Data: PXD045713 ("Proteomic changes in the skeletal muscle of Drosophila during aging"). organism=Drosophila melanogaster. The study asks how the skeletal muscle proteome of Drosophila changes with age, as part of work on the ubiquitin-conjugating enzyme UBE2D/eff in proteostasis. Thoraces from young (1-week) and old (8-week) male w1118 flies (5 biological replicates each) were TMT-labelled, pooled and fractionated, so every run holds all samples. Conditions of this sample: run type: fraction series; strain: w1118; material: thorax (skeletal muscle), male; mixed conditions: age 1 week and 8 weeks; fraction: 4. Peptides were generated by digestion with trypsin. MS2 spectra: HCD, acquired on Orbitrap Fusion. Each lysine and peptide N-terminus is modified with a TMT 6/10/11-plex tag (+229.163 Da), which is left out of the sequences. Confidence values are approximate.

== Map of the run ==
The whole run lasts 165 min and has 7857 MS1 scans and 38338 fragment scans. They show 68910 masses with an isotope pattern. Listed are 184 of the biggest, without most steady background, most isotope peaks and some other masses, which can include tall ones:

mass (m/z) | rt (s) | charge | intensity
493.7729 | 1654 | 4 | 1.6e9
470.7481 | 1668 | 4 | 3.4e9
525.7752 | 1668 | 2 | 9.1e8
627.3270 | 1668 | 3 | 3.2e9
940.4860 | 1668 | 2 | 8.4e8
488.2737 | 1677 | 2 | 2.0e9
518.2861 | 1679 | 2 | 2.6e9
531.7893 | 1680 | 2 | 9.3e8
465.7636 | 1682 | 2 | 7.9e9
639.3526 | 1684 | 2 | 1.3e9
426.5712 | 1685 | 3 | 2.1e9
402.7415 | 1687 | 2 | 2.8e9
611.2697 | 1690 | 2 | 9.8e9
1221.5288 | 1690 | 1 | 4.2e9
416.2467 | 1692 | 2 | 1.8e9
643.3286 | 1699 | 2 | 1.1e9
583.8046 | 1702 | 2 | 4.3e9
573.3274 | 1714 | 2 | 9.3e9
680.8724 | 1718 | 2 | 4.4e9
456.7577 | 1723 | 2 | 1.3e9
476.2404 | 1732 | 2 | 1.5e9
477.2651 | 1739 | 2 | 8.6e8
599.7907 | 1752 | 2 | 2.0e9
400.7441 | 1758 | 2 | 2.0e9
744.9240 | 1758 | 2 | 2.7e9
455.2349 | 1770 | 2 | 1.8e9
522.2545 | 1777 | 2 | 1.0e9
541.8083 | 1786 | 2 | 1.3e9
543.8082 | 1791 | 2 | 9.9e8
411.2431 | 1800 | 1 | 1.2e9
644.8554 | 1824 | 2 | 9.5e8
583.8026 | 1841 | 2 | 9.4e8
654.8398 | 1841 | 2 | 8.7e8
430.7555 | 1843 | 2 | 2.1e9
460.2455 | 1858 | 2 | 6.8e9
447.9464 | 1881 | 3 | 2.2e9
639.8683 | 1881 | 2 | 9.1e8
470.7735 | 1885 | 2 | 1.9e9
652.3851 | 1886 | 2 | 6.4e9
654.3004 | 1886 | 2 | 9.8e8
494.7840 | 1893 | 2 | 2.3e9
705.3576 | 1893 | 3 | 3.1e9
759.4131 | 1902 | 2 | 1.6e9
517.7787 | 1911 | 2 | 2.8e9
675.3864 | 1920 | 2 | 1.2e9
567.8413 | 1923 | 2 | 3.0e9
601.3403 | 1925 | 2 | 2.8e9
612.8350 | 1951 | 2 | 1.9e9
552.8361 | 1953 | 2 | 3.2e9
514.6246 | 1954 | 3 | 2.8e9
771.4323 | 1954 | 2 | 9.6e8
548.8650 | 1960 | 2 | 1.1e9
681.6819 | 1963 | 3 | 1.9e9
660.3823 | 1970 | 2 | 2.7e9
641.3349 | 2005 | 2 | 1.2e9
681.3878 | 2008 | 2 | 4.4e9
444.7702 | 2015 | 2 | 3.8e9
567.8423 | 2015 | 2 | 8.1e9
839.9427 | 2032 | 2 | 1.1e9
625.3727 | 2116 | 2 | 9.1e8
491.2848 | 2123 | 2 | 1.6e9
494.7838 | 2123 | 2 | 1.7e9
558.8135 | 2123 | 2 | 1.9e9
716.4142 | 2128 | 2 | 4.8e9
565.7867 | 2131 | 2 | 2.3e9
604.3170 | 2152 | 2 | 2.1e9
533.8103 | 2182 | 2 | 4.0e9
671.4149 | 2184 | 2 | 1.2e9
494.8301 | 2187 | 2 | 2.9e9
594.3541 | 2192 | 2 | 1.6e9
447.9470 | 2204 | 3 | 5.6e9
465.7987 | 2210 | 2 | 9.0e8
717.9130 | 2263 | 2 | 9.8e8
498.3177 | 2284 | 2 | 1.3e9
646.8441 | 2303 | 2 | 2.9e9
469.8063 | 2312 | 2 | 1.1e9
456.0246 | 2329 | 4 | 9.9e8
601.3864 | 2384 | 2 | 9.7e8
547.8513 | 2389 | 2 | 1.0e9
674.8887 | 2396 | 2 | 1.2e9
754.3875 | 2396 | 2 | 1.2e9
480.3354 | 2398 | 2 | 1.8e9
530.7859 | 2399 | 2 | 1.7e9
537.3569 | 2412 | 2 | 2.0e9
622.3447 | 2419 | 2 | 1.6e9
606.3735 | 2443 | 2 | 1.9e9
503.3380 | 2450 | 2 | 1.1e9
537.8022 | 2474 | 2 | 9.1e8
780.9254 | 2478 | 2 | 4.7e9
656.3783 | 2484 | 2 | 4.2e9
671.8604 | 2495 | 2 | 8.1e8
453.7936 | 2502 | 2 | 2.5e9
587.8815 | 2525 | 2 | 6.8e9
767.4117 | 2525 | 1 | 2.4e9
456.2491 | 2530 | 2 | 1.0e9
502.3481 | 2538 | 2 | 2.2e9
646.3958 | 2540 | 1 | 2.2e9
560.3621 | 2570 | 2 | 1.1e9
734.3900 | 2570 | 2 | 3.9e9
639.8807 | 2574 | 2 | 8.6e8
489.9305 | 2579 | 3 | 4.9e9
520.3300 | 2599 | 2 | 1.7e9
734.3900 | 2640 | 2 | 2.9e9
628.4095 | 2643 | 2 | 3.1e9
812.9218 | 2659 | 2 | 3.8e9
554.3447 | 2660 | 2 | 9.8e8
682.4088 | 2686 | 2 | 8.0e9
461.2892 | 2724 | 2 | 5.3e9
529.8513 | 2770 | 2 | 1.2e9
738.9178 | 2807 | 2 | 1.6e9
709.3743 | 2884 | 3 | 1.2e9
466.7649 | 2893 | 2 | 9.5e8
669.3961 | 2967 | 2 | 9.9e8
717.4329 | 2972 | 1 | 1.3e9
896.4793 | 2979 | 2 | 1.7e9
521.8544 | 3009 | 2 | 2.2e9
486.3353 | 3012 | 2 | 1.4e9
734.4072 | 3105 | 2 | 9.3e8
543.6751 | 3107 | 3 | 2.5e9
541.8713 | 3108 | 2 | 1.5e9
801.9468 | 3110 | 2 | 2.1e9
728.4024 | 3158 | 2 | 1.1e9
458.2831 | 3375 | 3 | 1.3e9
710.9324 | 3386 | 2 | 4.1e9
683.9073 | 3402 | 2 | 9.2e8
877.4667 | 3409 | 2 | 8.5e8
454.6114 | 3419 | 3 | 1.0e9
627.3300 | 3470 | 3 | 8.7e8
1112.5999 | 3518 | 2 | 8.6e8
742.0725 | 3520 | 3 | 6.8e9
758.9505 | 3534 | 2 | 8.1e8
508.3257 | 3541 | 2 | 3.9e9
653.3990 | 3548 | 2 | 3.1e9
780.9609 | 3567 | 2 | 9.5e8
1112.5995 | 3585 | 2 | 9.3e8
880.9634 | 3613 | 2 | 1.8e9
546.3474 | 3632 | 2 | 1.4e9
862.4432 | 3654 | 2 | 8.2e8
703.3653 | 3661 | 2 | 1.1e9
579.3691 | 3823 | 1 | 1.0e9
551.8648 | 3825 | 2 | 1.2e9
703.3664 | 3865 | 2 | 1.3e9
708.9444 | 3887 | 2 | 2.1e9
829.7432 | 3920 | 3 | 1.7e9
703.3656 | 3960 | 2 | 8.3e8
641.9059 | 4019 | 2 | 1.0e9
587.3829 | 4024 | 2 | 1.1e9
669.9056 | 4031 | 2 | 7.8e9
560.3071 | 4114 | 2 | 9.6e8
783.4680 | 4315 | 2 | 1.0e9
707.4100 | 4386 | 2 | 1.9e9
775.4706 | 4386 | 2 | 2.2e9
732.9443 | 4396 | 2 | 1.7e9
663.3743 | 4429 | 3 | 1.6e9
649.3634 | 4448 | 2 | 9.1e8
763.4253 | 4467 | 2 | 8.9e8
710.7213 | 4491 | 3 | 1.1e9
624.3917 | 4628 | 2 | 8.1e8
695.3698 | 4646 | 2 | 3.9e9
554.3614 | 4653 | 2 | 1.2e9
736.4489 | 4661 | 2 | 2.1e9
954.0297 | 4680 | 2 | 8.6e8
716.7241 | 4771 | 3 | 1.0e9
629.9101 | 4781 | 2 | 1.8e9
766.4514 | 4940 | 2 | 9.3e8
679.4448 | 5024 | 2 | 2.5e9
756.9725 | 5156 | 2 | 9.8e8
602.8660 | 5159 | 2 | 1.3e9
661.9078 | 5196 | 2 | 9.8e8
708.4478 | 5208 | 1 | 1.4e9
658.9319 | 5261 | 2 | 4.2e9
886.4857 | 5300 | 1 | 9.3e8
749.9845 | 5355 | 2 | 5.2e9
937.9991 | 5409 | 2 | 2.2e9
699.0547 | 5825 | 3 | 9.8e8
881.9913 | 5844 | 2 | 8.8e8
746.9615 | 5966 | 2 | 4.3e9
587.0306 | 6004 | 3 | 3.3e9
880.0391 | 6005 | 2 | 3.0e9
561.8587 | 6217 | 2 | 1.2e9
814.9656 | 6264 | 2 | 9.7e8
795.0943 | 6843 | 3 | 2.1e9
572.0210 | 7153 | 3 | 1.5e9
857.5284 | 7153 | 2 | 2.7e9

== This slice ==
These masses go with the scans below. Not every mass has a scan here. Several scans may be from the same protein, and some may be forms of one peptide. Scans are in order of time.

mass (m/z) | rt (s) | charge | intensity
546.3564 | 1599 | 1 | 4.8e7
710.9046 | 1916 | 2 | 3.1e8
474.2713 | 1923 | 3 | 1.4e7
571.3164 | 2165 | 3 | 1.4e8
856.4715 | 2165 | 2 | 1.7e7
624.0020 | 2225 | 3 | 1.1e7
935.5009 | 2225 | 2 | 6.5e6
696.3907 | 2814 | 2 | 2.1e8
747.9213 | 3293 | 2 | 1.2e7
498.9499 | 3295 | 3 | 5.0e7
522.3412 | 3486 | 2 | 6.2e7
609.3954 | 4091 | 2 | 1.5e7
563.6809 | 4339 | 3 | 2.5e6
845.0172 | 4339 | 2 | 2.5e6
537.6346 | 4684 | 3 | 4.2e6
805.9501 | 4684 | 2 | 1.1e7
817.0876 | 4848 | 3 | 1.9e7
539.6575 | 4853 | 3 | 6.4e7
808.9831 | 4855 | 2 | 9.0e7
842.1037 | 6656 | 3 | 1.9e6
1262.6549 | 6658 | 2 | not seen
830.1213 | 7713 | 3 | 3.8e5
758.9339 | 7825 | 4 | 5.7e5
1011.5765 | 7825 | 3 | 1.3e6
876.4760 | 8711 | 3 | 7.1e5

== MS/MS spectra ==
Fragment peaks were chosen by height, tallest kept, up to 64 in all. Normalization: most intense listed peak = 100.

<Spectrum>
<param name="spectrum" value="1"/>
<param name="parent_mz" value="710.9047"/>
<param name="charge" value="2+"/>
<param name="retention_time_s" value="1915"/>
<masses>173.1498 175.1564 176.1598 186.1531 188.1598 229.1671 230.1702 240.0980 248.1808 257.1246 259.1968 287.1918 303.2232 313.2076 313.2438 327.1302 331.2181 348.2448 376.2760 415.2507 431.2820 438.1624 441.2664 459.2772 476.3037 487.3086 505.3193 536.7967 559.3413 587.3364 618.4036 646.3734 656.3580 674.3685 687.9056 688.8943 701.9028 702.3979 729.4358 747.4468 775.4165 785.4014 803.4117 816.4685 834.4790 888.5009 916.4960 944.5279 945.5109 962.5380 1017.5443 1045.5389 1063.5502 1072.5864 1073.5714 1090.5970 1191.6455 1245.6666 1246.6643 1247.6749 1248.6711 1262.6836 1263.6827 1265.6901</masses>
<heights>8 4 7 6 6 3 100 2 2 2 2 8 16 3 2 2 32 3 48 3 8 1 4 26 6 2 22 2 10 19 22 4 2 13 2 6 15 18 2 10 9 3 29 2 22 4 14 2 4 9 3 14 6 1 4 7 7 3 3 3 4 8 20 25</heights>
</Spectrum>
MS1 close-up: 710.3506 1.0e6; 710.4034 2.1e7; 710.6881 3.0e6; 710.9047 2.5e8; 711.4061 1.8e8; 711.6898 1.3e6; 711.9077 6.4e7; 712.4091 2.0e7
Best candidate: TQQSELEK (99%)
Peak identities:
230.1702,tag ion
257.1246,internal QQ
303.2232,a1
331.2181,b1
376.2760,y1
431.2820,a2
441.2664,b2-H2O
459.2772,b2
487.3086,y2-H2O
505.3193,y2
536.7967,y7-H2O²⁺
559.3413,a3
587.3364,b3
618.4036,y3
646.3734,a4
656.3580,b4-H2O
674.3685,b4
701.9028,prec-H2O²⁺
702.3979,prec-NH3²⁺
729.4358,y4-H2O
747.4468,y4
775.4165,a5
785.4014,b5-H2O
803.4117,b5
816.4685,y5-H2O
834.4790,y5
888.5009,a6
916.4960,b6
944.5279,y6-H2O
945.5109,y6-NH3
962.5380,y6
1017.5443,a7
1045.5389,b7
1072.5864,y7-H2O
1073.5714,y7-NH3
1090.5970,y7

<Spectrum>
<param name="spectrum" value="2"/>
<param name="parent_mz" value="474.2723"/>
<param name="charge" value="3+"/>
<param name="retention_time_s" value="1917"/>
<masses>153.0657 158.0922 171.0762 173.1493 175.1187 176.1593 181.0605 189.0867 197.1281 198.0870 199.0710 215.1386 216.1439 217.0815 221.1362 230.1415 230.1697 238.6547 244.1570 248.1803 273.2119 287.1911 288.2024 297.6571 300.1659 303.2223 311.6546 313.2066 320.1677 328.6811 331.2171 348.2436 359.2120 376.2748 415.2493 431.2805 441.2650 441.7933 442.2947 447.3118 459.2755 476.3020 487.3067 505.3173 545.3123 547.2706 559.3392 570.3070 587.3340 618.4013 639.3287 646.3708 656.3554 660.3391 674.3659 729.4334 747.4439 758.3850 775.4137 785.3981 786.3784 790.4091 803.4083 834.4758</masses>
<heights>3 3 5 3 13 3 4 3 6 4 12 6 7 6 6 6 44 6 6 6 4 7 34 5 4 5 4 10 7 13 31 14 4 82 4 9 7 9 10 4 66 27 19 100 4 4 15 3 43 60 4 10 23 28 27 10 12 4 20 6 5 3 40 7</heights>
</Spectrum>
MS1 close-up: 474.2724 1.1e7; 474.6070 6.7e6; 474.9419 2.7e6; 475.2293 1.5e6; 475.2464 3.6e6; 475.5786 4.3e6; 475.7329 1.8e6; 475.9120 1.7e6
Same neutral mass as scan 1, at another charge and at about the same time. Shared peaks include that scan's b3, b4, b5, y1, y2, y3, y4 and y5.
Best candidate: TQQSELEK (99%)
Peak identities:
189.0867,internal SE-CO
199.0710,internal SE-H2O
217.0815,internal SE
230.1697,tag ion
244.1570,y2-H2O²⁺
303.2223,a1
331.2171,b1
376.2748,y1
431.2805,a2
441.2650,b2-H2O
459.2755,b2
487.3067,y2-H2O
505.3173,y2
559.3392,a3
570.3070,b3-NH3
587.3340,b3
618.4013,y3
646.3708,a4
656.3554,b4-H2O
674.3659,b4
729.4334,y4-H2O
747.4439,y4
775.4137,a5
785.3981,b5-H2O
786.3784,b5-NH3
803.4083,b5
834.4758,y5

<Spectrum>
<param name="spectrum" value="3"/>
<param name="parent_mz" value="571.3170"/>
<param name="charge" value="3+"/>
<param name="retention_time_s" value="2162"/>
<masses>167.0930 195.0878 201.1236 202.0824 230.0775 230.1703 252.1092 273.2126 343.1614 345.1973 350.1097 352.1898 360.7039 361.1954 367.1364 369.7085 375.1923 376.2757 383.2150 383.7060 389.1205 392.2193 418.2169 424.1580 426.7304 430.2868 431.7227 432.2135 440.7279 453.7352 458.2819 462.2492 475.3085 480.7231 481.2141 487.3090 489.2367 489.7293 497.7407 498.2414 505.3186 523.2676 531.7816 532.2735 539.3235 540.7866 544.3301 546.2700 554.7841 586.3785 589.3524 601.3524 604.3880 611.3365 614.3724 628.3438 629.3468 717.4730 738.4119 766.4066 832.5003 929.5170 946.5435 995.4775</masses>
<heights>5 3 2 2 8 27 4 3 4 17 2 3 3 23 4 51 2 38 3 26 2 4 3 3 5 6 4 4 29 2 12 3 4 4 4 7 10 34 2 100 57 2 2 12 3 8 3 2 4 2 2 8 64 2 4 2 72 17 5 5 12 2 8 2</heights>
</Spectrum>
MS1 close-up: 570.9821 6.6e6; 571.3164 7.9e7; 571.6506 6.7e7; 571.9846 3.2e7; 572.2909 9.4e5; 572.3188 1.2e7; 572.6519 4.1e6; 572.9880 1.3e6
Best candidate: DINGHNDIVEK (99%)
Peak identities:
167.0930,internal GH-CO
195.0878,internal GH
202.0824,internal ND-CO
230.0775,internal ND
230.1703,tag ion
252.1092,internal HN
343.1614,internal NDI
345.1973,b1
367.1364,internal HND
375.1923,b5-NH3²⁺
376.2757,y1
383.7060,b5²⁺
424.1580,internal GHND
430.2868,a2
431.7227,b6-H2O²⁺
432.2135,b6-NH3²⁺
440.7279,b6²⁺
458.2819,b2
487.3090,y2-H2O
489.2367,b7-H2O²⁺
489.7293,b7-NH3²⁺
498.2414,b7²⁺
505.3186,y2
544.3301,a3
546.2700,b8-NH3²⁺
554.7841,b8²⁺
586.3785,y3-H2O
601.3524,a4
604.3880,y3
611.3365,b4-H2O
629.3468,b4
717.4730,y4
738.4119,a5
766.4066,b5
832.5003,y5
929.5170,y6-NH3
946.5435,y6
995.4775,b7

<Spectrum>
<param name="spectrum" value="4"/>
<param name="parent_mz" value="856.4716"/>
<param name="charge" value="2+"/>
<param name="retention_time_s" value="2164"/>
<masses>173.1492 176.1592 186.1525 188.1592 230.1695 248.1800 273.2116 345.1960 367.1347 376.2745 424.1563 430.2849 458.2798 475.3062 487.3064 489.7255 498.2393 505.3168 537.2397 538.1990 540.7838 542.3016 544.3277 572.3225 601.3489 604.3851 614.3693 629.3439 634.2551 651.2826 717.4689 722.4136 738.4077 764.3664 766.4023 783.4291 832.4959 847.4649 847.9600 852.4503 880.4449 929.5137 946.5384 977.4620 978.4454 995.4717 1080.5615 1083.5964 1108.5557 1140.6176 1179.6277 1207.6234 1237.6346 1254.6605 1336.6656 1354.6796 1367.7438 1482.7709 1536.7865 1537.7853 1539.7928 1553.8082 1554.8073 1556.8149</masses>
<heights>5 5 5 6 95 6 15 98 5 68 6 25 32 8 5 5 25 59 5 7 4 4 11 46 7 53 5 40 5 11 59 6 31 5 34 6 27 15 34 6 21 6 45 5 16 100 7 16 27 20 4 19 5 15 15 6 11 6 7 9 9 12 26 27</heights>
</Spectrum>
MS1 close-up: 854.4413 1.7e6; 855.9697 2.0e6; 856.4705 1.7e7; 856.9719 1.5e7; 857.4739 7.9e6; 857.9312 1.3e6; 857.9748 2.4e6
Same neutral mass as scan 3, in a different charge state and at about the same time. Recurring here: scan 3's b7, b7²⁺, y1, y2, y3, y4, y5 and y6.
Best candidate: DINGHNDIVEK (99%)
Peak identities:
230.1695,tag ion
345.1960,b1
367.1347,internal HND
376.2745,y1
424.1563,internal GHND
430.2849,a2
458.2798,b2
487.3064,y2-H2O
489.7255,b7-NH3²⁺
498.2393,b7²⁺
505.3168,y2
542.3016,y7²⁺
544.3277,a3
572.3225,b3
601.3489,a4
604.3851,y3
629.3439,b4
717.4689,y4
738.4077,a5
766.4023,b5
832.4959,y5
847.4649,prec-H2O²⁺
847.9600,prec-NH3²⁺
852.4503,a6
880.4449,b6
929.5137,y6-NH3
946.5384,y6
977.4620,b7-H2O
978.4454,b7-NH3
995.4717,b7
1080.5615,a8
1083.5964,y7
1108.5557,b8
1140.6176,y8
1179.6277,a9
1207.6234,b9
1237.6346,y9-NH3
1254.6605,y9
1336.6656,b10
1367.7438,y10

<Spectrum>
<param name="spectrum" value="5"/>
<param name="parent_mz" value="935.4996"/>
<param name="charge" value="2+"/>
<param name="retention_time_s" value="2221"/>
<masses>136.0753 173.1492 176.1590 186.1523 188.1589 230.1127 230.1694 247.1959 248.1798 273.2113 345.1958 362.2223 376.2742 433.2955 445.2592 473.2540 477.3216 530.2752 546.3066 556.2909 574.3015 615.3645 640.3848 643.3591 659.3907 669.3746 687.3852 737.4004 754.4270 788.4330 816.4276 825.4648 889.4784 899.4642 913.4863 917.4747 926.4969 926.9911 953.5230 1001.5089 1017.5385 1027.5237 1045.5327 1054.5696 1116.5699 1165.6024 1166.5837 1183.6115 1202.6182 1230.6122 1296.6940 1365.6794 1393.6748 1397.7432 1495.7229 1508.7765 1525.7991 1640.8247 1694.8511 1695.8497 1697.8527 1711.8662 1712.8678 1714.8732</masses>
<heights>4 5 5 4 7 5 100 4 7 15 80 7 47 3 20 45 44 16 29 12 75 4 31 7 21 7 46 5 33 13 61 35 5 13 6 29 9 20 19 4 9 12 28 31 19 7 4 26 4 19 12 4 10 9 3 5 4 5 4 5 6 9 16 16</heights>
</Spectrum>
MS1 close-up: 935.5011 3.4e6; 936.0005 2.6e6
Best candidate: DQTIETQANYTK (99%)
Peak identities:
136.0753,imm Y
230.1127,internal QT
230.1694,tag ion
345.1958,b1
376.2742,y1
445.2592,a2
473.2540,b2
477.3216,y2
546.3066,a3
556.2909,b3-H2O
574.3015,b3
640.3848,y3
659.3907,a4
669.3746,b4-H2O
687.3852,b4
737.4004,y4-NH3
754.4270,y4
788.4330,a5
816.4276,b5
825.4648,y5
889.4784,a6
899.4642,b6-H2O
917.4747,b6
926.4969,prec-H2O²⁺
926.9911,prec-NH3²⁺
953.5230,y6
1017.5385,a7
1027.5237,b7-H2O
1045.5327,b7
1054.5696,y7
1116.5699,b8
1165.6024,y8-H2O
1166.5837,y8-NH3
1183.6115,y8
1202.6182,a9
1230.6122,b9
1296.6940,y9
1365.6794,a10
1393.6748,b10
1397.7432,y10
1508.7765,y11-NH3
1525.7991,y11

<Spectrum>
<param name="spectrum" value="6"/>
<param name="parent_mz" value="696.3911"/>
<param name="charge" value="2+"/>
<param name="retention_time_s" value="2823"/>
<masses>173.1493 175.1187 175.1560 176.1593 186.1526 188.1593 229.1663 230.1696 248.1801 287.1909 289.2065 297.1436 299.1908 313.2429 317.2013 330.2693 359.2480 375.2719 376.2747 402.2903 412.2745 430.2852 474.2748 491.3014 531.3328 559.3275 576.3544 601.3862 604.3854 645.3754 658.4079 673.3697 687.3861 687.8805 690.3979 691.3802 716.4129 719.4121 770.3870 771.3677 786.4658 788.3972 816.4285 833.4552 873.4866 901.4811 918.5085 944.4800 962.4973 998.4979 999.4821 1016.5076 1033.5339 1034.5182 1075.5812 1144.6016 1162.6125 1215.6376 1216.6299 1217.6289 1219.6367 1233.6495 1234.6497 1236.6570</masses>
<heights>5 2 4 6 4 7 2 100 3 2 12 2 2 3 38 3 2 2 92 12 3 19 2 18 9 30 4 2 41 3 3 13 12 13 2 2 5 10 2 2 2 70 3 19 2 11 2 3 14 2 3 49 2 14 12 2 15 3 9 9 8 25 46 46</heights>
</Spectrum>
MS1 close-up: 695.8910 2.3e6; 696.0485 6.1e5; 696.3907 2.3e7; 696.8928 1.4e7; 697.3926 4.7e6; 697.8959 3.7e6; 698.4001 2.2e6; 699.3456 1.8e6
Best candidate: SLENDLDK (99%)
Peak identities:
230.1696,tag ion
289.2065,a1
317.2013,b1
359.2480,y1-NH3
376.2747,y1
402.2903,a2
412.2745,b2-H2O
430.2852,b2
474.2748,y2-NH3
491.3014,y2
531.3328,a3
559.3275,b3
604.3854,y3
645.3754,a4
673.3697,b4
687.3861,prec-H2O²⁺
687.8805,prec-NH3²⁺
719.4121,y4
770.3870,b5-H2O
771.3677,b5-NH3
788.3972,b5
816.4285,y5-NH3
833.4552,y5
873.4866,a6
901.4811,b6
944.4800,y6-H2O
962.4973,y6
998.4979,b7-H2O
999.4821,b7-NH3
1016.5076,b7
1075.5812,y7

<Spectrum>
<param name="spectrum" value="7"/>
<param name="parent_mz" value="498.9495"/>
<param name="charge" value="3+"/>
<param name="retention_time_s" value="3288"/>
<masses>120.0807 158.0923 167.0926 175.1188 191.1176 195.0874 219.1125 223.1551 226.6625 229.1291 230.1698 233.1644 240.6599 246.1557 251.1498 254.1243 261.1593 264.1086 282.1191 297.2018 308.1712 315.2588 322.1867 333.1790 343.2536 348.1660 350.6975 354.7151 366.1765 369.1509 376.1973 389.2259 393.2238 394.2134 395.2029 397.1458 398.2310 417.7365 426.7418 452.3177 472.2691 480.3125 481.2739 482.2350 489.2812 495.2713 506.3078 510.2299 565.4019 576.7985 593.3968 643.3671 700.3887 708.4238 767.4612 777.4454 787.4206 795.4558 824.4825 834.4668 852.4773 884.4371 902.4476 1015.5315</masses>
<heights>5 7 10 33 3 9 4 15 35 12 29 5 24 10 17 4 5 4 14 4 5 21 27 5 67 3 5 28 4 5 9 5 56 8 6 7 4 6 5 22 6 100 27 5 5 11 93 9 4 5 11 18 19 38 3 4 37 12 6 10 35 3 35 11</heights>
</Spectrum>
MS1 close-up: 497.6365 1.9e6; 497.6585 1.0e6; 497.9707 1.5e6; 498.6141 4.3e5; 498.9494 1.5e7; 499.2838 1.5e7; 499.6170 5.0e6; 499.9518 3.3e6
Best candidate: LHLDSGHLFAR (99%)
Peak identities:
120.0807,imm F
158.0923,y1-NH3
167.0926,internal GH-CO
175.1188,y1
191.1176,internal FA-CO
195.0874,internal GH
219.1125,internal FA
223.1551,internal HL-CO
229.1291,y2-NH3
230.1698,tag ion
233.1644,internal LF-CO
240.6599,b2²⁺
246.1557,y2
251.1498,internal HL
261.1593,internal LF
264.1086,internal SGH-H2O
282.1191,internal SGH
297.2018,b3²⁺
308.1712,internal GHL
315.2588,a1
322.1867,y5²⁺
343.2536,b1
350.6975,y6²⁺
354.7151,b4²⁺
366.1765,internal HLD
376.1973,y3-NH3
389.2259,b5-H2O²⁺
393.2238,y3
394.2134,y7²⁺
395.2029,internal SGHL
397.1458,internal DSGH
398.2310,b5²⁺
417.7365,b6-H2O²⁺
426.7418,b6²⁺
452.3177,a2
480.3125,b2
489.2812,y4-NH3
495.2713,b7²⁺
506.3078,y4
565.4019,a3
576.7985,y10²⁺
593.3968,b3
643.3671,y5
700.3887,y6
708.4238,b4
767.4612,a5
777.4454,b5-H2O
787.4206,y7
795.4558,b5
824.4825,a6
834.4668,b6-H2O
852.4773,b6
884.4371,y8-H2O
902.4476,y8
1015.5315,y9

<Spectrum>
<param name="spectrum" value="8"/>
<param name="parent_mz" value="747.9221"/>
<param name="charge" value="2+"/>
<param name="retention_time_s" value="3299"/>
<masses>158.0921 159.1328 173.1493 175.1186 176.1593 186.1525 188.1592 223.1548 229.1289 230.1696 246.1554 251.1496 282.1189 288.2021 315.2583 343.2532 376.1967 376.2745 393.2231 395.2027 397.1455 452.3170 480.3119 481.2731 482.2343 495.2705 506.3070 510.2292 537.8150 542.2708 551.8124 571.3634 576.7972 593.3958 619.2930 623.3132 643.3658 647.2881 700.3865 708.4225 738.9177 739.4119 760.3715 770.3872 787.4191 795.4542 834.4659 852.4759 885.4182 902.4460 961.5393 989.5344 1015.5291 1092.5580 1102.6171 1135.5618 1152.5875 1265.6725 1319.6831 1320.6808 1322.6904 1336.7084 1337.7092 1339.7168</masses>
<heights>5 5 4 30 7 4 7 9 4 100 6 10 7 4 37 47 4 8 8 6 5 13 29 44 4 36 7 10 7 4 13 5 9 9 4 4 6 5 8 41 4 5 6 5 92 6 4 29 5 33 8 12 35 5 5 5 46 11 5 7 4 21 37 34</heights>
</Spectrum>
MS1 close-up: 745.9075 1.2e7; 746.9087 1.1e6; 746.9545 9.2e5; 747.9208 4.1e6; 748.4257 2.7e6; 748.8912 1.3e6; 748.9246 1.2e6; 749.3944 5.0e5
The same neutral mass as scan 7, at another charge and at about the same time. The peaks in common include that scan's y3, y4, y5, y6, y7, y8, y9 and y10²⁺.
Best candidate: LHLDSGHLFAR (99%)
Peak identities:
158.0921,y1-NH3
175.1186,y1
223.1548,internal HL-CO
229.1289,y2-NH3
230.1696,tag ion
246.1554,y2
251.1496,internal HL
282.1189,internal SGH
315.2583,a1
343.2532,b1
376.1967,y3-NH3
393.2231,y3
395.2027,internal SGHL
397.1455,internal DSGH
452.3170,a2
480.3119,b2
495.2705,b7²⁺
506.3070,y4
551.8124,b8²⁺
576.7972,y10²⁺
593.3958,b3
643.3658,y5
700.3865,y6
708.4225,b4
738.9177,prec-H2O²⁺
739.4119,prec-NH3²⁺
770.3872,y7-NH3
787.4191,y7
795.4542,b5
834.4659,b6-H2O
852.4759,b6
885.4182,y8-NH3
902.4460,y8
961.5393,a7
989.5344,b7
1015.5291,y9
1102.6171,b8
1135.5618,y10-NH3
1152.5875,y10

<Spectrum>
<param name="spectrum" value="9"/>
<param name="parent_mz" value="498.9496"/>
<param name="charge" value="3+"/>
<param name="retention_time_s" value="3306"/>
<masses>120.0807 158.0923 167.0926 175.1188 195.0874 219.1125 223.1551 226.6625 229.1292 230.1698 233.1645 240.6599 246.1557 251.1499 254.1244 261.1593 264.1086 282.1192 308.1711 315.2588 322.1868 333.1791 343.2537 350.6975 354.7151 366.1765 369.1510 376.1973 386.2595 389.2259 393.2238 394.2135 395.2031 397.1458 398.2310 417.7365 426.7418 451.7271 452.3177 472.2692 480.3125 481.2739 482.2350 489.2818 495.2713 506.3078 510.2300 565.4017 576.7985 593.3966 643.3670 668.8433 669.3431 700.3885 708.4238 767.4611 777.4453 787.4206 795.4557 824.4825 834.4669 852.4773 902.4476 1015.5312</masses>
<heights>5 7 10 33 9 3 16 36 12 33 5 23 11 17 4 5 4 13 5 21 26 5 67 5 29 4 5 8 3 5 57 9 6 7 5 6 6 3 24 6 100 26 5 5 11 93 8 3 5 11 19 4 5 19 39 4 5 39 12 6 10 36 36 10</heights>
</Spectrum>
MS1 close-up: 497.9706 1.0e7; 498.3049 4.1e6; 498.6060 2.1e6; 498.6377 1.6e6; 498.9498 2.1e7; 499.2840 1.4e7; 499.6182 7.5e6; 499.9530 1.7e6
The same precursor as scan 7 and at about the same time. Shared peaks include that scan's y5²⁺, y6, y6²⁺, y7, y7²⁺, y8, y9 and y10²⁺.
Best candidate: LHLDSGHLFAR (99%)
Peak identities:
120.0807,imm F
158.0923,y1-NH3
167.0926,internal GH-CO
175.1188,y1
195.0874,internal GH
219.1125,internal FA
223.1551,internal HL-CO
229.1292,y2-NH3
230.1698,tag ion
233.1645,internal LF-CO
240.6599,b2²⁺
246.1557,y2
251.1499,internal HL
261.1593,internal LF
264.1086,internal SGH-H2O
282.1192,internal SGH
308.1711,internal GHL
315.2588,a1
322.1868,y5²⁺
343.2537,b1
350.6975,y6²⁺
354.7151,b4²⁺
366.1765,internal HLD
376.1973,y3-NH3
389.2259,b5-H2O²⁺
393.2238,y3
394.2135,y7²⁺
395.2031,internal SGHL
397.1458,internal DSGH
398.2310,b5²⁺
417.7365,b6-H2O²⁺
426.7418,b6²⁺
451.7271,y8²⁺
452.3177,a2
480.3125,b2
489.2818,y4-NH3
495.2713,b7²⁺
506.3078,y4
565.4017,a3
576.7985,y10²⁺
593.3966,b3
643.3670,y5
700.3885,y6
708.4238,b4
767.4611,a5
777.4453,b5-H2O
787.4206,y7
795.4557,b5
824.4825,a6
834.4669,b6-H2O
852.4773,b6
902.4476,y8
1015.5312,y9

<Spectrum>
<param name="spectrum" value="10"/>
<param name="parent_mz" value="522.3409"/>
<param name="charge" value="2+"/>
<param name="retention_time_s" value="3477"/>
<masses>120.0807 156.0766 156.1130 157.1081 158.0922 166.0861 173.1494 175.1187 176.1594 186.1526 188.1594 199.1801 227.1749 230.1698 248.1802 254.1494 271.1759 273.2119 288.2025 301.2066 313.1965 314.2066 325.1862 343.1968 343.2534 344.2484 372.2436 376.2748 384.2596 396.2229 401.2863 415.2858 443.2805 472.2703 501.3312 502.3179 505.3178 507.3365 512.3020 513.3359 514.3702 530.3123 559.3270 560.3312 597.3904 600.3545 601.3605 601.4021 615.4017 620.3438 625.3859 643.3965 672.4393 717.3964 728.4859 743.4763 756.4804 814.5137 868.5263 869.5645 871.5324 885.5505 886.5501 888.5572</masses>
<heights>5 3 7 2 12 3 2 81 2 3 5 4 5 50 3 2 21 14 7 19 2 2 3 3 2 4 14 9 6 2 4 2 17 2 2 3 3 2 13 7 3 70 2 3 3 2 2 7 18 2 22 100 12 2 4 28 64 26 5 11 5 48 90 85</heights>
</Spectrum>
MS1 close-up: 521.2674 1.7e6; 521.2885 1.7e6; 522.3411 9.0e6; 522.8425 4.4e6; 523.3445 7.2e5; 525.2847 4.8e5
Best candidate: AAASIILR (99%)
Peak identities:
157.1081,y1-H2O
158.0922,y1-NH3
175.1187,y1
199.1801,internal II-CO
227.1749,internal II
230.1698,tag ion
271.1759,y2-NH3
273.2119,a1
288.2025,y2
301.2066,b1
314.2066,internal SII
343.1968,internal AASI
344.2484,a2
372.2436,b2
384.2596,y3-NH3
401.2863,y3
415.2858,a3
443.2805,b3
502.3179,a4
512.3020,b4-H2O
513.3359,prec-H2O²⁺
514.3702,y4
530.3123,b4
601.4021,y5
615.4017,a5
625.3859,b5-H2O
643.3965,b5
672.4393,y6
728.4859,a6
743.4763,y7
756.4804,b6
869.5645,b7

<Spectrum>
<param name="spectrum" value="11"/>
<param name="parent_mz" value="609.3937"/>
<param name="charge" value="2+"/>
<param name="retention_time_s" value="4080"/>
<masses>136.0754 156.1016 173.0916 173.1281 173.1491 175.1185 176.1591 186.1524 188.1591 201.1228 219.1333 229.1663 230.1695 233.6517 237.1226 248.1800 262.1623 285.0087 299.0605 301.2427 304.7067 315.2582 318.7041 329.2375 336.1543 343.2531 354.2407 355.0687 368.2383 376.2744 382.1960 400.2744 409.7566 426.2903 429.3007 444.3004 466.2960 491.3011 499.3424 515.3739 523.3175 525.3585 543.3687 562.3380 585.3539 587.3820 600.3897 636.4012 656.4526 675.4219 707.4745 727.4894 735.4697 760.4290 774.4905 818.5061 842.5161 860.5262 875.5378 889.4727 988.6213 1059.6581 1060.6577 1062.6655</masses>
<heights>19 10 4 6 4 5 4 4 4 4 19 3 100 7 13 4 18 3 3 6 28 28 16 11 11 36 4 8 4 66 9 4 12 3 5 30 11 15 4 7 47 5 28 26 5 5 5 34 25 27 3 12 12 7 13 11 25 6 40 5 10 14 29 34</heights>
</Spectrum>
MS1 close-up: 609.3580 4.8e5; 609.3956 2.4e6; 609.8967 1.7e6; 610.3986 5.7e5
Best candidate: ITVLADK (99%)
Peak identities:
230.1695,tag ion
315.2582,a1
343.2531,b1
376.2744,y1
426.2903,b2-H2O
444.3004,b2
491.3011,y2
515.3739,a3
525.3585,b3-H2O
543.3687,b3
562.3380,y3
600.3897,prec-H2O²⁺
656.4526,b4
675.4219,y4
727.4894,b5
774.4905,y5
842.5161,b6
875.5378,y6

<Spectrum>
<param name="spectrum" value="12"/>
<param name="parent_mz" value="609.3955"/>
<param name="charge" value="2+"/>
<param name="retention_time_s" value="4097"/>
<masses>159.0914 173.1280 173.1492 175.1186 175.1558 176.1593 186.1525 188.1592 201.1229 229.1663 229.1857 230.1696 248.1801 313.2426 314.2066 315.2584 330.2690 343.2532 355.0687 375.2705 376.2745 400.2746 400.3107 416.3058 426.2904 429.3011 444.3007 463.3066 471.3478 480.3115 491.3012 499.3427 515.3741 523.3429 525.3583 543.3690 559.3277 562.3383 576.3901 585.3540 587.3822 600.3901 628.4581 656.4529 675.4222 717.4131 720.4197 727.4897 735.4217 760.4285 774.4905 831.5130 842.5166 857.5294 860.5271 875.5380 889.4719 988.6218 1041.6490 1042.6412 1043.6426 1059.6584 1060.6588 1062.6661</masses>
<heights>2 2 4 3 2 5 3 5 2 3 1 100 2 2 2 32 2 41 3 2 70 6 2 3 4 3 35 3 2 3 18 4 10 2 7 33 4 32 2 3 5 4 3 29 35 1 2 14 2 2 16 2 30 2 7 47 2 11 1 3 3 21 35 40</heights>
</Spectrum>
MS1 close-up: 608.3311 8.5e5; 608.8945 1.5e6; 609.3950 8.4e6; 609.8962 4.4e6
The same precursor as scan 11 and at about the same time. Shared peaks include scan 11's b5, b6, y1, y2, y3, y4, y5 and y6.
Best candidate: ITVLADK (99%)
Peak identities:
173.1280,internal TV-CO
201.1229,internal TV
230.1696,tag ion
314.2066,internal TVL
315.2584,a1
343.2532,b1
376.2745,y1
416.3058,a2
426.2904,b2-H2O
444.3007,b2
491.3012,y2
515.3741,a3
525.3583,b3-H2O
543.3690,b3
562.3383,y3
600.3901,prec-H2O²⁺
628.4581,a4
656.4529,b4
675.4222,y4
727.4897,b5
774.4905,y5
842.5166,b6
857.5294,y6-H2O
875.5380,y6

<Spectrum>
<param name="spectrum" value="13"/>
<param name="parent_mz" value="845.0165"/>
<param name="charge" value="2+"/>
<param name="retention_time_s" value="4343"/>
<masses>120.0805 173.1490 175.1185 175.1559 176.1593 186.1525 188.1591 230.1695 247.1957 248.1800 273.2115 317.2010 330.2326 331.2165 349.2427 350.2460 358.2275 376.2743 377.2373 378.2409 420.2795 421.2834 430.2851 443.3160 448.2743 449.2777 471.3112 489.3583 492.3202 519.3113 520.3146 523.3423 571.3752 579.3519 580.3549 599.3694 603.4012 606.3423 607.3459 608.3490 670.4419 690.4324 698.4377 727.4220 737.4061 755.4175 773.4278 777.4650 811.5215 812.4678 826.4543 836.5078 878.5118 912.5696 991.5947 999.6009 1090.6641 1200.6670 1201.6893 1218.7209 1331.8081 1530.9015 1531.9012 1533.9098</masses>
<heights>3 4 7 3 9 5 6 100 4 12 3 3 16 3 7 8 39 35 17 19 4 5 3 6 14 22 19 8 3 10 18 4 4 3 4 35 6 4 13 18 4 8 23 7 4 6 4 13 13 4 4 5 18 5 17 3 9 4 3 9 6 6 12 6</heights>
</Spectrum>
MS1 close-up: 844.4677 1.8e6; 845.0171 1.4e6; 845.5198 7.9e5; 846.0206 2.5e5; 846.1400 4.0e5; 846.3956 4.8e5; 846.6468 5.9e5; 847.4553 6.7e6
Best candidate: QIQVLTSSNLK (99%)
Peak identities:
230.1695,tag ion
330.2326,a1
358.2275,b1
376.2743,y1
443.3160,a2
471.3112,b2
489.3583,y2
571.3752,a3
599.3694,b3
603.4012,y3
670.4419,a4
690.4324,y4
698.4377,b4
777.4650,y5
811.5215,b5
836.5078,prec-NH3²⁺
878.5118,y6
912.5696,b6
991.5947,y7
999.6009,b7
1090.6641,y8
1200.6670,b9
1201.6893,y9-NH3
1218.7209,y9
1331.8081,y10

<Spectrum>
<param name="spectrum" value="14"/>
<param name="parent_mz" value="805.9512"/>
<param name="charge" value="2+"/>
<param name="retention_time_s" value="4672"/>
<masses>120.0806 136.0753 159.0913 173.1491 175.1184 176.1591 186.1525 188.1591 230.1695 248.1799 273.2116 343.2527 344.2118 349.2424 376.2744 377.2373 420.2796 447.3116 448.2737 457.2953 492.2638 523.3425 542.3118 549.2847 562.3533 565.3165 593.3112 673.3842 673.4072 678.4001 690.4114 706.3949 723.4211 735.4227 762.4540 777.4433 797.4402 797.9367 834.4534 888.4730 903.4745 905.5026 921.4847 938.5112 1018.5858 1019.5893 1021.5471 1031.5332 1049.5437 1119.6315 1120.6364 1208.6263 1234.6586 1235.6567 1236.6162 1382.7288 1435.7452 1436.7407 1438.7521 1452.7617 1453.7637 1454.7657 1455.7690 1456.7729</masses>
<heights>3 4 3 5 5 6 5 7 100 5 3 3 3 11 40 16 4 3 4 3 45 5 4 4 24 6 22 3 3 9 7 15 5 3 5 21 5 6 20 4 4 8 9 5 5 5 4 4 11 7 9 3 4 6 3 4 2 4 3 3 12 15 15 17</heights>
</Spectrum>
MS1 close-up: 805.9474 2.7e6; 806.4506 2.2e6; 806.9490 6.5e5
Best candidate: FDTLQSQWK (99%)
Peak identities:
120.0806,imm F
159.0913,imm W
230.1695,tag ion
349.2424,a1
376.2744,y1
377.2373,b1
492.2638,b2
562.3533,y2
565.3165,a3
593.3112,b3
673.3842,y3-NH3
678.4001,a4
690.4114,y3
706.3949,b4
777.4433,y4
797.4402,prec-NH3²⁺
797.9367,prec-NH3²⁺ isotope
834.4534,b5
888.4730,y5-NH3
903.4745,b6-H2O
905.5026,y5
921.4847,b6
1018.5858,y6
1019.5893,y6 isotope
1021.5471,a7
1031.5332,b7-H2O
1049.5437,b7
1119.6315,y7
1120.6364,y7 isotope
1234.6586,y8
1235.6567,y8 isotope

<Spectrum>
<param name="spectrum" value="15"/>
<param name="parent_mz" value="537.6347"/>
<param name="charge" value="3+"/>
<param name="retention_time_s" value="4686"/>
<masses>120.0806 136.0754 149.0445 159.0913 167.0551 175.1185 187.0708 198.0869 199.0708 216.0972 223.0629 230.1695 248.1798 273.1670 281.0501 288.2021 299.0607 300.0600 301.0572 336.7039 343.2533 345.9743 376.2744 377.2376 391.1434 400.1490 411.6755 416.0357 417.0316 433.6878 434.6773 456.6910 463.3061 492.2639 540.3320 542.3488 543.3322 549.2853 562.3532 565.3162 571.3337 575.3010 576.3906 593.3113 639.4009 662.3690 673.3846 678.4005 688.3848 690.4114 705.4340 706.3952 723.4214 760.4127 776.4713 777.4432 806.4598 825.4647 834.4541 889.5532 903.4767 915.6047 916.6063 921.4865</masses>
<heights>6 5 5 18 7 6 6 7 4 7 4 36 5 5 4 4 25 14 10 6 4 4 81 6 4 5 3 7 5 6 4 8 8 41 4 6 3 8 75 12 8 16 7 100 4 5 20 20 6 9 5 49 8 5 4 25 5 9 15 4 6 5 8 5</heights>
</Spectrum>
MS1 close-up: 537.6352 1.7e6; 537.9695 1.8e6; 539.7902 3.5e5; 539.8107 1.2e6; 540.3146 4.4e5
Same neutral mass as scan 14, in a different charge state and at about the same time. Shared peaks include scan 14's b3, b4, b5, b6, y1, y2, y3 and y4.
Best candidate: FDTLQSQWK (99%)
Peak identities:
120.0806,imm F
159.0913,imm W
198.0869,internal QS-H2O
216.0972,internal QS
230.1695,tag ion
273.1670,y2-NH3²⁺
376.2744,y1
377.2376,b1
492.2639,b2
562.3532,y2
565.3162,a3
575.3010,b3-H2O
593.3113,b3
673.3846,y3-NH3
678.4005,a4
688.3848,b4-H2O
690.4114,y3
706.3952,b4
760.4127,y4-NH3
777.4432,y4
806.4598,a5
834.4541,b5
903.4767,b6-H2O
921.4865,b6

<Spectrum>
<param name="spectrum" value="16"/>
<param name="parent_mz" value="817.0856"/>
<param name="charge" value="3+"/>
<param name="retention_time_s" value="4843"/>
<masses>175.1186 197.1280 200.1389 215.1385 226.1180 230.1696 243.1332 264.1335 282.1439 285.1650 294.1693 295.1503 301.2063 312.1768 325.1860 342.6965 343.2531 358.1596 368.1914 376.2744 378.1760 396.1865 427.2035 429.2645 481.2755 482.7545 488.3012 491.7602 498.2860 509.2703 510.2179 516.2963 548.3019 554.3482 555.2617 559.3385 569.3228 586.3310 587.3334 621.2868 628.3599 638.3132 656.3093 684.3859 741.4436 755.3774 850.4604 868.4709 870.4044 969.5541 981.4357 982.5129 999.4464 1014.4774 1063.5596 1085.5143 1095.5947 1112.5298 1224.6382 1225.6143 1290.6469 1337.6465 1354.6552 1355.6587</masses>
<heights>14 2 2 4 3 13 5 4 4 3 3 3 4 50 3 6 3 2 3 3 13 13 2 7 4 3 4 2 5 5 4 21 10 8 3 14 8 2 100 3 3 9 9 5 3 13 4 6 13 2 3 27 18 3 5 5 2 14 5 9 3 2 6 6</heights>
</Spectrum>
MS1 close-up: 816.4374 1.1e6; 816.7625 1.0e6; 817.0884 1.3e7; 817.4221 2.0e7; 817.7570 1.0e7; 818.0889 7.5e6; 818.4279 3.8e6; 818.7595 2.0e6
Best candidate: AQSAPPSNIELLEDVTQDHR (99%)
Peak identities:
175.1186,y1
215.1385,internal IE-CO
230.1696,tag ion
243.1332,internal IE
264.1335,internal PPS-H2O
282.1439,internal PPS
295.1503,y2-NH3
301.2063,b1
312.1768,y2
358.1596,internal LED
396.1865,internal PPSN
427.2035,y3
429.2645,b2
488.3012,a3
498.2860,b3-H2O
509.2703,internal PPSNI
516.2963,b3
555.2617,y4
559.3385,a4
569.3228,b4-H2O
587.3334,b4
638.3132,internal PPSNIE
656.3093,y5
684.3859,b5
755.3774,y6
850.4604,b7-H2O
868.4709,b7
870.4044,y7
981.4357,y8-H2O
982.5129,b8
999.4464,y8
1095.5947,b9
1112.5298,y9
1224.6382,b10
1225.6143,y10
1354.6552,y11
1355.6587,y11 isotope

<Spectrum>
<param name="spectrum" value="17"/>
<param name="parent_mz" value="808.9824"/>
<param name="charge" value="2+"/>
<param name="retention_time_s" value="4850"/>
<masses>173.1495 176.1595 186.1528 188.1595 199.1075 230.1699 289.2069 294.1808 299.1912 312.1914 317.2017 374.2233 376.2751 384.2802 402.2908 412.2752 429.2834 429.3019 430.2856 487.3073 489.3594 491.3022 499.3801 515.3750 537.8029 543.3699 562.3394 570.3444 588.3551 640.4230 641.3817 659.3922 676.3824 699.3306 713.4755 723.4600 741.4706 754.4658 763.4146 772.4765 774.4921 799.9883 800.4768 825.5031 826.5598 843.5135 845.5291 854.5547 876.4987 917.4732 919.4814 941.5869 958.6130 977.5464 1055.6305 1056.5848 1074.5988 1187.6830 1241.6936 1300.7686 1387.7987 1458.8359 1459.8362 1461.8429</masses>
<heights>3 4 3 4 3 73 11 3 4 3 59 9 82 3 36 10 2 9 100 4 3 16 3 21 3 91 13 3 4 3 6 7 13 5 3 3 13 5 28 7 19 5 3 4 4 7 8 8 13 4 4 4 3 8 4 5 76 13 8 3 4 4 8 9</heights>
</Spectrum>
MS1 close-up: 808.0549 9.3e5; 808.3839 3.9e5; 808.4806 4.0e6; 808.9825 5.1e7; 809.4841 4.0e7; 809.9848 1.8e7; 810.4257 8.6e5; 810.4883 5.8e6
Best candidate: SILPTLSNADK (99%)
Peak identities:
199.1075,internal PT
230.1699,tag ion
289.2069,a1
294.1808,internal LPT-H2O
312.1914,internal LPT
317.2017,b1
376.2751,y1
402.2908,a2
412.2752,b2-H2O
430.2856,b2
491.3022,y2
515.3750,a3
537.8029,y8²⁺
543.3699,b3
562.3394,y3
640.4230,b4
676.3824,y4
713.4755,a5
723.4600,b5-H2O
741.4706,b5
763.4146,y5
800.4768,prec-NH3²⁺
826.5598,a6
854.5547,b6
876.4987,y6
941.5869,b7
977.5464,y7
1055.6305,b8
1056.5848,y8-H2O
1074.5988,y8
1187.6830,y9
1241.6936,b10
1300.7686,y10

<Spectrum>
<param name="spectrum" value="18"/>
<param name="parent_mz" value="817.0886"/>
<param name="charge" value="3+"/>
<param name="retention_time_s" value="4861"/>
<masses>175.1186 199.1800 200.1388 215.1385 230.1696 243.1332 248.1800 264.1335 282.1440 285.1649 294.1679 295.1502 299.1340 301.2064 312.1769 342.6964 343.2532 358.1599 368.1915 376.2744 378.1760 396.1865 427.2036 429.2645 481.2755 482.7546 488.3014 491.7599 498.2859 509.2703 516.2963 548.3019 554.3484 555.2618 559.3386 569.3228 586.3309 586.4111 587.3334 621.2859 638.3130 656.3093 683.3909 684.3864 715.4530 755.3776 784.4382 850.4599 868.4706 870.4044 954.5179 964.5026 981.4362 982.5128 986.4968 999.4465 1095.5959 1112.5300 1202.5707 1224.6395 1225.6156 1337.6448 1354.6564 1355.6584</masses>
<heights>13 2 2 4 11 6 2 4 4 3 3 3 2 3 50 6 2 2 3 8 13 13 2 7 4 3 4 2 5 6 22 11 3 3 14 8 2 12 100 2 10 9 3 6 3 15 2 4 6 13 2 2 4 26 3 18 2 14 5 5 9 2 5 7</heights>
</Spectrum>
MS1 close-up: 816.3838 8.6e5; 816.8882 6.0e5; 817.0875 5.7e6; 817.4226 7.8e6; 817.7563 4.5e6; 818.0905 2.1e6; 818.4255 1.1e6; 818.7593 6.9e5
The same precursor as scan 16 and at about the same time. Recurring here: that scan's y4, y5, y6, y7, y8, y9, y10 and y11.
Best candidate: AQSAPPSNIELLEDVTQDHR (99%)
Peak identities:
175.1186,y1
215.1385,internal IE-CO
230.1696,tag ion
243.1332,internal IE
264.1335,internal PPS-H2O
282.1440,internal PPS
294.1679,y2-H2O
295.1502,y2-NH3
299.1340,internal PSN
301.2064,b1
312.1769,y2
358.1599,internal LED
396.1865,internal PPSN
427.2036,y3
429.2645,b2
488.3014,a3
498.2859,b3-H2O
509.2703,internal PPSNI
516.2963,b3
555.2618,y4
559.3386,a4
569.3228,b4-H2O
587.3334,b4
638.3130,internal PPSNIE
656.3093,y5
684.3864,b5
755.3776,y6
850.4599,b7-H2O
868.4706,b7
870.4044,y7
954.5179,a8
964.5026,b8-H2O
981.4362,y8-H2O
982.5128,b8
999.4465,y8
1095.5959,b9
1112.5300,y9
1224.6395,b10
1225.6156,y10
1354.6564,y11
1355.6584,y11 isotope

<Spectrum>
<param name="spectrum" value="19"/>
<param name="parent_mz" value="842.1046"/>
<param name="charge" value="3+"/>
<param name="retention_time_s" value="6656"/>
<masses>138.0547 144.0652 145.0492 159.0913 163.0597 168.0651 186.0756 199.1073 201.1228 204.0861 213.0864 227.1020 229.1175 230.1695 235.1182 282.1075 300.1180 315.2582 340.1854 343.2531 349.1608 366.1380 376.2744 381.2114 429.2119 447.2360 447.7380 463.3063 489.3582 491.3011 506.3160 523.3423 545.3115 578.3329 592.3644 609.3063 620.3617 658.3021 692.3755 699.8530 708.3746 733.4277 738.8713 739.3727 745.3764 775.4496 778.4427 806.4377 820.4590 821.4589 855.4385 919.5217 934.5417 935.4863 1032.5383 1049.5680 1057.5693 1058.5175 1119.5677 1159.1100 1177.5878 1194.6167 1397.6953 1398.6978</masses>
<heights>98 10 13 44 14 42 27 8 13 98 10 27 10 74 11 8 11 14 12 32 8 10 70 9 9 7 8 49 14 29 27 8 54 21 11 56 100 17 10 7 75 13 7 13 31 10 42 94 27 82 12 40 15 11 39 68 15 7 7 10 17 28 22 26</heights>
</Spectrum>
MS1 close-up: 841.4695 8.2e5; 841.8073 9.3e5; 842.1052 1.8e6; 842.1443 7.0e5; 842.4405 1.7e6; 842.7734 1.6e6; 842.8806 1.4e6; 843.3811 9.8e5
Best candidate: YTDVIIDIENSPDSLEDK (99%)
Peak identities:
230.1695,tag ion
282.1075,internal SPD-H2O
300.1180,internal SPD
376.2744,y1
491.3011,y2
609.3063,b3
708.3746,b4
733.4277,y4
820.4590,y5
821.4589,b5
934.5417,b6
935.4863,y6
1032.5383,y7
1049.5680,b7
1119.5677,y8

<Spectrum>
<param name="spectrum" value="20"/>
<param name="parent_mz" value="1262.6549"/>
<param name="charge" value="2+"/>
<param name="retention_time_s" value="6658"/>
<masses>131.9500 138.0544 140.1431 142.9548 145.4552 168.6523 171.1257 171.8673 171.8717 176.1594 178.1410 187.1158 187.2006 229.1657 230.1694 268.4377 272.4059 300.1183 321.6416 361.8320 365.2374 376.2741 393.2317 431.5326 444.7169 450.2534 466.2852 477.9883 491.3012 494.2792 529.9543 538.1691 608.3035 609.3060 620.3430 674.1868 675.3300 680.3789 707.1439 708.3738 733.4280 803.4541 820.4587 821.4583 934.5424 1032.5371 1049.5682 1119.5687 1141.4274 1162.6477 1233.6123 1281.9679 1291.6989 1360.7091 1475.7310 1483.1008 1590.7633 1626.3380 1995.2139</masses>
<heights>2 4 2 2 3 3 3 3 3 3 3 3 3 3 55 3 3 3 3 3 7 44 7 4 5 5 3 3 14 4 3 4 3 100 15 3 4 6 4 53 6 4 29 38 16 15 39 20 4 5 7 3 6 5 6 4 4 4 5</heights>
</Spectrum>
The same neutral mass as scan 19, in a different charge state and at about the same time. Recurring here: scan 19's b6, b7, y1, y2, y4, y5, y7 and y8.
Best candidate: YTDVIIDIENSPDSLEDK (99%)
Peak identities:
230.1694,tag ion
300.1183,internal SPD
365.2374,a1
376.2741,y1
393.2317,b1
466.2852,a2
491.3012,y2
494.2792,b2
608.3035,y9-H2O²⁺
609.3060,b3
620.3430,y3
680.3789,a4
708.3738,b4
733.4280,y4
803.4541,b5-H2O
820.4587,y5
821.4583,b5
934.5424,b6
1032.5371,y7
1049.5682,b7
1119.5687,y8
1162.6477,b8
1233.6123,y9
1291.6989,b9
1475.7310,y11
1590.7633,y12

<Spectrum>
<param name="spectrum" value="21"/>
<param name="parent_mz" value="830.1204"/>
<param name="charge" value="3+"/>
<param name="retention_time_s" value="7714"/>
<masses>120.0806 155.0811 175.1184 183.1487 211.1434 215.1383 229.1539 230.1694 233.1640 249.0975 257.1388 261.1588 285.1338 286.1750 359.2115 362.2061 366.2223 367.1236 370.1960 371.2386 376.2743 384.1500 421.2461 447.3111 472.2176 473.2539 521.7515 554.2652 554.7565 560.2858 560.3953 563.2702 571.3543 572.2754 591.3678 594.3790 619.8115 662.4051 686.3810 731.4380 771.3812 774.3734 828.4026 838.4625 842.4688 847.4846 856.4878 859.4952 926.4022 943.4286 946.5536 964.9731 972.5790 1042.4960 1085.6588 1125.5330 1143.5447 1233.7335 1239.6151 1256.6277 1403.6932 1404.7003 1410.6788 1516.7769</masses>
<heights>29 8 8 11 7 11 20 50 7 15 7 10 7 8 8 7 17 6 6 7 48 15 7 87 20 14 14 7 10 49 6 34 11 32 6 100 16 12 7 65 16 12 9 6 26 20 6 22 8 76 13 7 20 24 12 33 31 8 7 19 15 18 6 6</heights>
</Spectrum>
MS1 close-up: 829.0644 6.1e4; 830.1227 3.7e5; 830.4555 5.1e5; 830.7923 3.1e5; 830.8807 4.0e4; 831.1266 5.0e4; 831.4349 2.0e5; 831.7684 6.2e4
Best candidate: ENSPNGDVTLFLLQHFAK (99%)
Peak identities:
120.0806,imm F
215.1383,internal TL
230.1694,tag ion
233.1640,internal LF-CO
257.1388,internal HF-CO
261.1588,internal LF
285.1338,internal HF
359.2115,b1
362.2061,internal TLF
366.2223,y4²⁺
376.2743,y1
384.1500,internal PNGD
447.3111,y2
473.2539,b2
560.2858,b3
594.3790,y3
731.4380,y4
771.3812,b5
828.4026,b6
842.4688,y5-NH3
859.4952,y5
926.4022,b7-NH3
943.4286,b7
972.5790,y6
1042.4960,b8
1085.6588,y7
1125.5330,b9-H2O
1143.5447,b9
1256.6277,b10
1403.6932,b11
1404.7003,b11 isotope
1516.7769,b12

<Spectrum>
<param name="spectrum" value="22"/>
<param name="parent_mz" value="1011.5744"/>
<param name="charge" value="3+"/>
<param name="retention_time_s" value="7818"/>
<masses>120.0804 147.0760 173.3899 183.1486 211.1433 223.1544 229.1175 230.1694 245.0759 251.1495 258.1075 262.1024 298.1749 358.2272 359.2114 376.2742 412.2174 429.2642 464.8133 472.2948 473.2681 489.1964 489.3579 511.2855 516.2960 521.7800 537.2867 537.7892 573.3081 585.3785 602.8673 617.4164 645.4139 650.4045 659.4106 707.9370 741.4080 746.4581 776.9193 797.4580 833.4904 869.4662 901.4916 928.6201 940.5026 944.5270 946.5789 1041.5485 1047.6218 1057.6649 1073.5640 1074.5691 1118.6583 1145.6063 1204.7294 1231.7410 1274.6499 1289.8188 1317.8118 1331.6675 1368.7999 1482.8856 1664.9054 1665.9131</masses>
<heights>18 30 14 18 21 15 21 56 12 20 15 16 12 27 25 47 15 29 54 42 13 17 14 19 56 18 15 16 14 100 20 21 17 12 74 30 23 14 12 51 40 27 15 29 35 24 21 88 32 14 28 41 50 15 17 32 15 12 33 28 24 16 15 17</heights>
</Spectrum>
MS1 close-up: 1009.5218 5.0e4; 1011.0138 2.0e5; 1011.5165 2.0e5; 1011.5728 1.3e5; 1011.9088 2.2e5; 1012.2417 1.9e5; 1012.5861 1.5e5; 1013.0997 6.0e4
Best candidate: QASPQQATPLSNVLHLATLSEQIK (99%)
Peak identities:
230.1694,tag ion
298.1749,internal PLS
358.2272,b1
376.2742,y1
412.2174,internal PLSN
429.2642,b2
489.3579,y2
511.2855,internal PLSNV
516.2960,b3
617.4164,y3
741.4080,b5
746.4581,y4
833.4904,y5
869.4662,b6
901.4916,b15²⁺
940.5026,b7
946.5789,y6
1041.5485,b8
1047.6218,y7
1118.6583,y8
1231.7410,y9
1368.7999,y10
1664.9054,b14
1665.9131,b14 isotope

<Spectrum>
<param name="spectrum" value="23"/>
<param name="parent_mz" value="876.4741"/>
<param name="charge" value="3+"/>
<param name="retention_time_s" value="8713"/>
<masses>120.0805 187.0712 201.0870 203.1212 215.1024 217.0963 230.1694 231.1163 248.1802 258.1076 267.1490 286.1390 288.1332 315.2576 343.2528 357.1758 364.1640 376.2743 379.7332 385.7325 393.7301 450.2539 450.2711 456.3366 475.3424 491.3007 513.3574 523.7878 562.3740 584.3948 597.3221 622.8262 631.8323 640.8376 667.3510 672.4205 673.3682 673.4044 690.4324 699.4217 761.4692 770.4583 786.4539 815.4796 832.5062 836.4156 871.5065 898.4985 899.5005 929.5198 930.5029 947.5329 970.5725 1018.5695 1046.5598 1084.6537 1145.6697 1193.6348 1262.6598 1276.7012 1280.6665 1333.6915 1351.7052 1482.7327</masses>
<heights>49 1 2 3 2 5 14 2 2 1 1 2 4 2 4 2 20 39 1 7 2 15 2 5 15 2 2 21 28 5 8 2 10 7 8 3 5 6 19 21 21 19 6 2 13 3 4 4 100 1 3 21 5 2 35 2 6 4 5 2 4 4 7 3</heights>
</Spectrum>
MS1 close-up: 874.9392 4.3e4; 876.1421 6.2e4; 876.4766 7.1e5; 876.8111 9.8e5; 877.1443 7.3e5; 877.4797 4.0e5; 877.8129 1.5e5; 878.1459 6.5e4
Best candidate: IIGADAEFFSAMVVDAAQSVK (99%)
Peak identities:
120.0805,imm F
187.0712,internal AD
201.0870,internal AE
203.1212,internal MV-CO
215.1024,internal VD
230.1694,tag ion
231.1163,internal MV
258.1076,internal ADA
286.1390,internal VDA
315.2576,a1
343.2528,b1
357.1758,internal IGAD
376.2743,y1
456.3366,b2
475.3424,y2
513.3574,b3
562.3740,y3
584.3948,b4
672.4205,y4-H2O
673.4044,y4-NH3
690.4324,y4
699.4217,b5
761.4692,y5
770.4583,b6
815.4796,y6-NH3
832.5062,y6
871.5065,a7
899.5005,b7
929.5198,y7-H2O
930.5029,y7-NH3
947.5329,y7
1018.5695,a8
1046.5598,b8
1145.6697,y9
1193.6348,b9
1262.6598,b10-H2O
1276.7012,y10
1280.6665,b10
1333.6915,b11-H2O
1351.7052,b11
1482.7327,b12

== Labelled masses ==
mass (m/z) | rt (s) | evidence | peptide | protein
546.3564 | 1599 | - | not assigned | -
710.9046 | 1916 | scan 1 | TQQSELEK | Msp300
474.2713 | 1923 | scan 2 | TQQSELEK | Msp300
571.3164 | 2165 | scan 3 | DINGHNDIVEK | Msp300
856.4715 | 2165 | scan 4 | DINGHNDIVEK | Msp300
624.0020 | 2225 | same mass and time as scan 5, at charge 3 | DQTIETQANYTK | Msp300
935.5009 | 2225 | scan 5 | DQTIETQANYTK | Msp300
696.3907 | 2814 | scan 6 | SLENDLDK | Msp300
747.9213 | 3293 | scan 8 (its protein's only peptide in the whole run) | LHLDSGHLFAR | MIP15314p (D2NUG2) (rests on one peptide)
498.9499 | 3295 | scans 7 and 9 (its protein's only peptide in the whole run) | LHLDSGHLFAR | MIP15314p (D2NUG2) (rests on one peptide)
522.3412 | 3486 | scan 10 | AAASIILR | CCT1
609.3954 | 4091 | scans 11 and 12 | ITVLADK | Msp300
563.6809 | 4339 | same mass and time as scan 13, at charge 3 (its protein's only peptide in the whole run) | QIQVLTSSNLK | anne (rests on one peptide)
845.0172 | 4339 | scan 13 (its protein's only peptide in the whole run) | QIQVLTSSNLK | anne (rests on one peptide)
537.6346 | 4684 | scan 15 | FDTLQSQWK | Msp300
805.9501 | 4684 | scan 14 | FDTLQSQWK | Msp300
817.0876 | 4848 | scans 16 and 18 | AQSAPPSNIELLEDVTQDHR | Msp300
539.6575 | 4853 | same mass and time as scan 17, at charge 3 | SILPTLSNADK | Msp300
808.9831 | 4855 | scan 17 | SILPTLSNADK | Msp300
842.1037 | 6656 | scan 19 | YTDVIIDIENSPDSLEDK | Msp300
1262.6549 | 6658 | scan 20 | YTDVIIDIENSPDSLEDK | Msp300
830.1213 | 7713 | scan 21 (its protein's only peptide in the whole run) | ENSPNGDVTLFLLQHFAK | Atxn10 (rests on one peptide)
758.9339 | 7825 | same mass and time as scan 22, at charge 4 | QASPQQATPLSNVLHLATLSEQIK | Msp300
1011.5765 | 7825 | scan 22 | QASPQQATPLSNVLHLATLSEQIK | Msp300
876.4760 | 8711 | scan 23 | IIGADAEFFSAMVVDAAQSVK | CCT1

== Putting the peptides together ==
- Scans 1, 2, 3, 4, 5, 6, 11, 12, 14, 15, 16, 17, 18, 19, 20 and 22: 10 peptides of Muscle-specific protein 300 kDa (Msp300, M9MRD1). These scans cover residues 5948-5958, 6184-6195, 7036-7043, 7208-7218, 7365-7382, 7655-7662, 9985-10008, 10257-10263, 11968-11976 and 12024-12043 of its 12345 residues.
- Scans 10 and 23: 2 peptides of T-complex protein 1 subunit alpha (CCT1, P12613). These scans cover residues 163-183 and 374-381 of its 557 residues.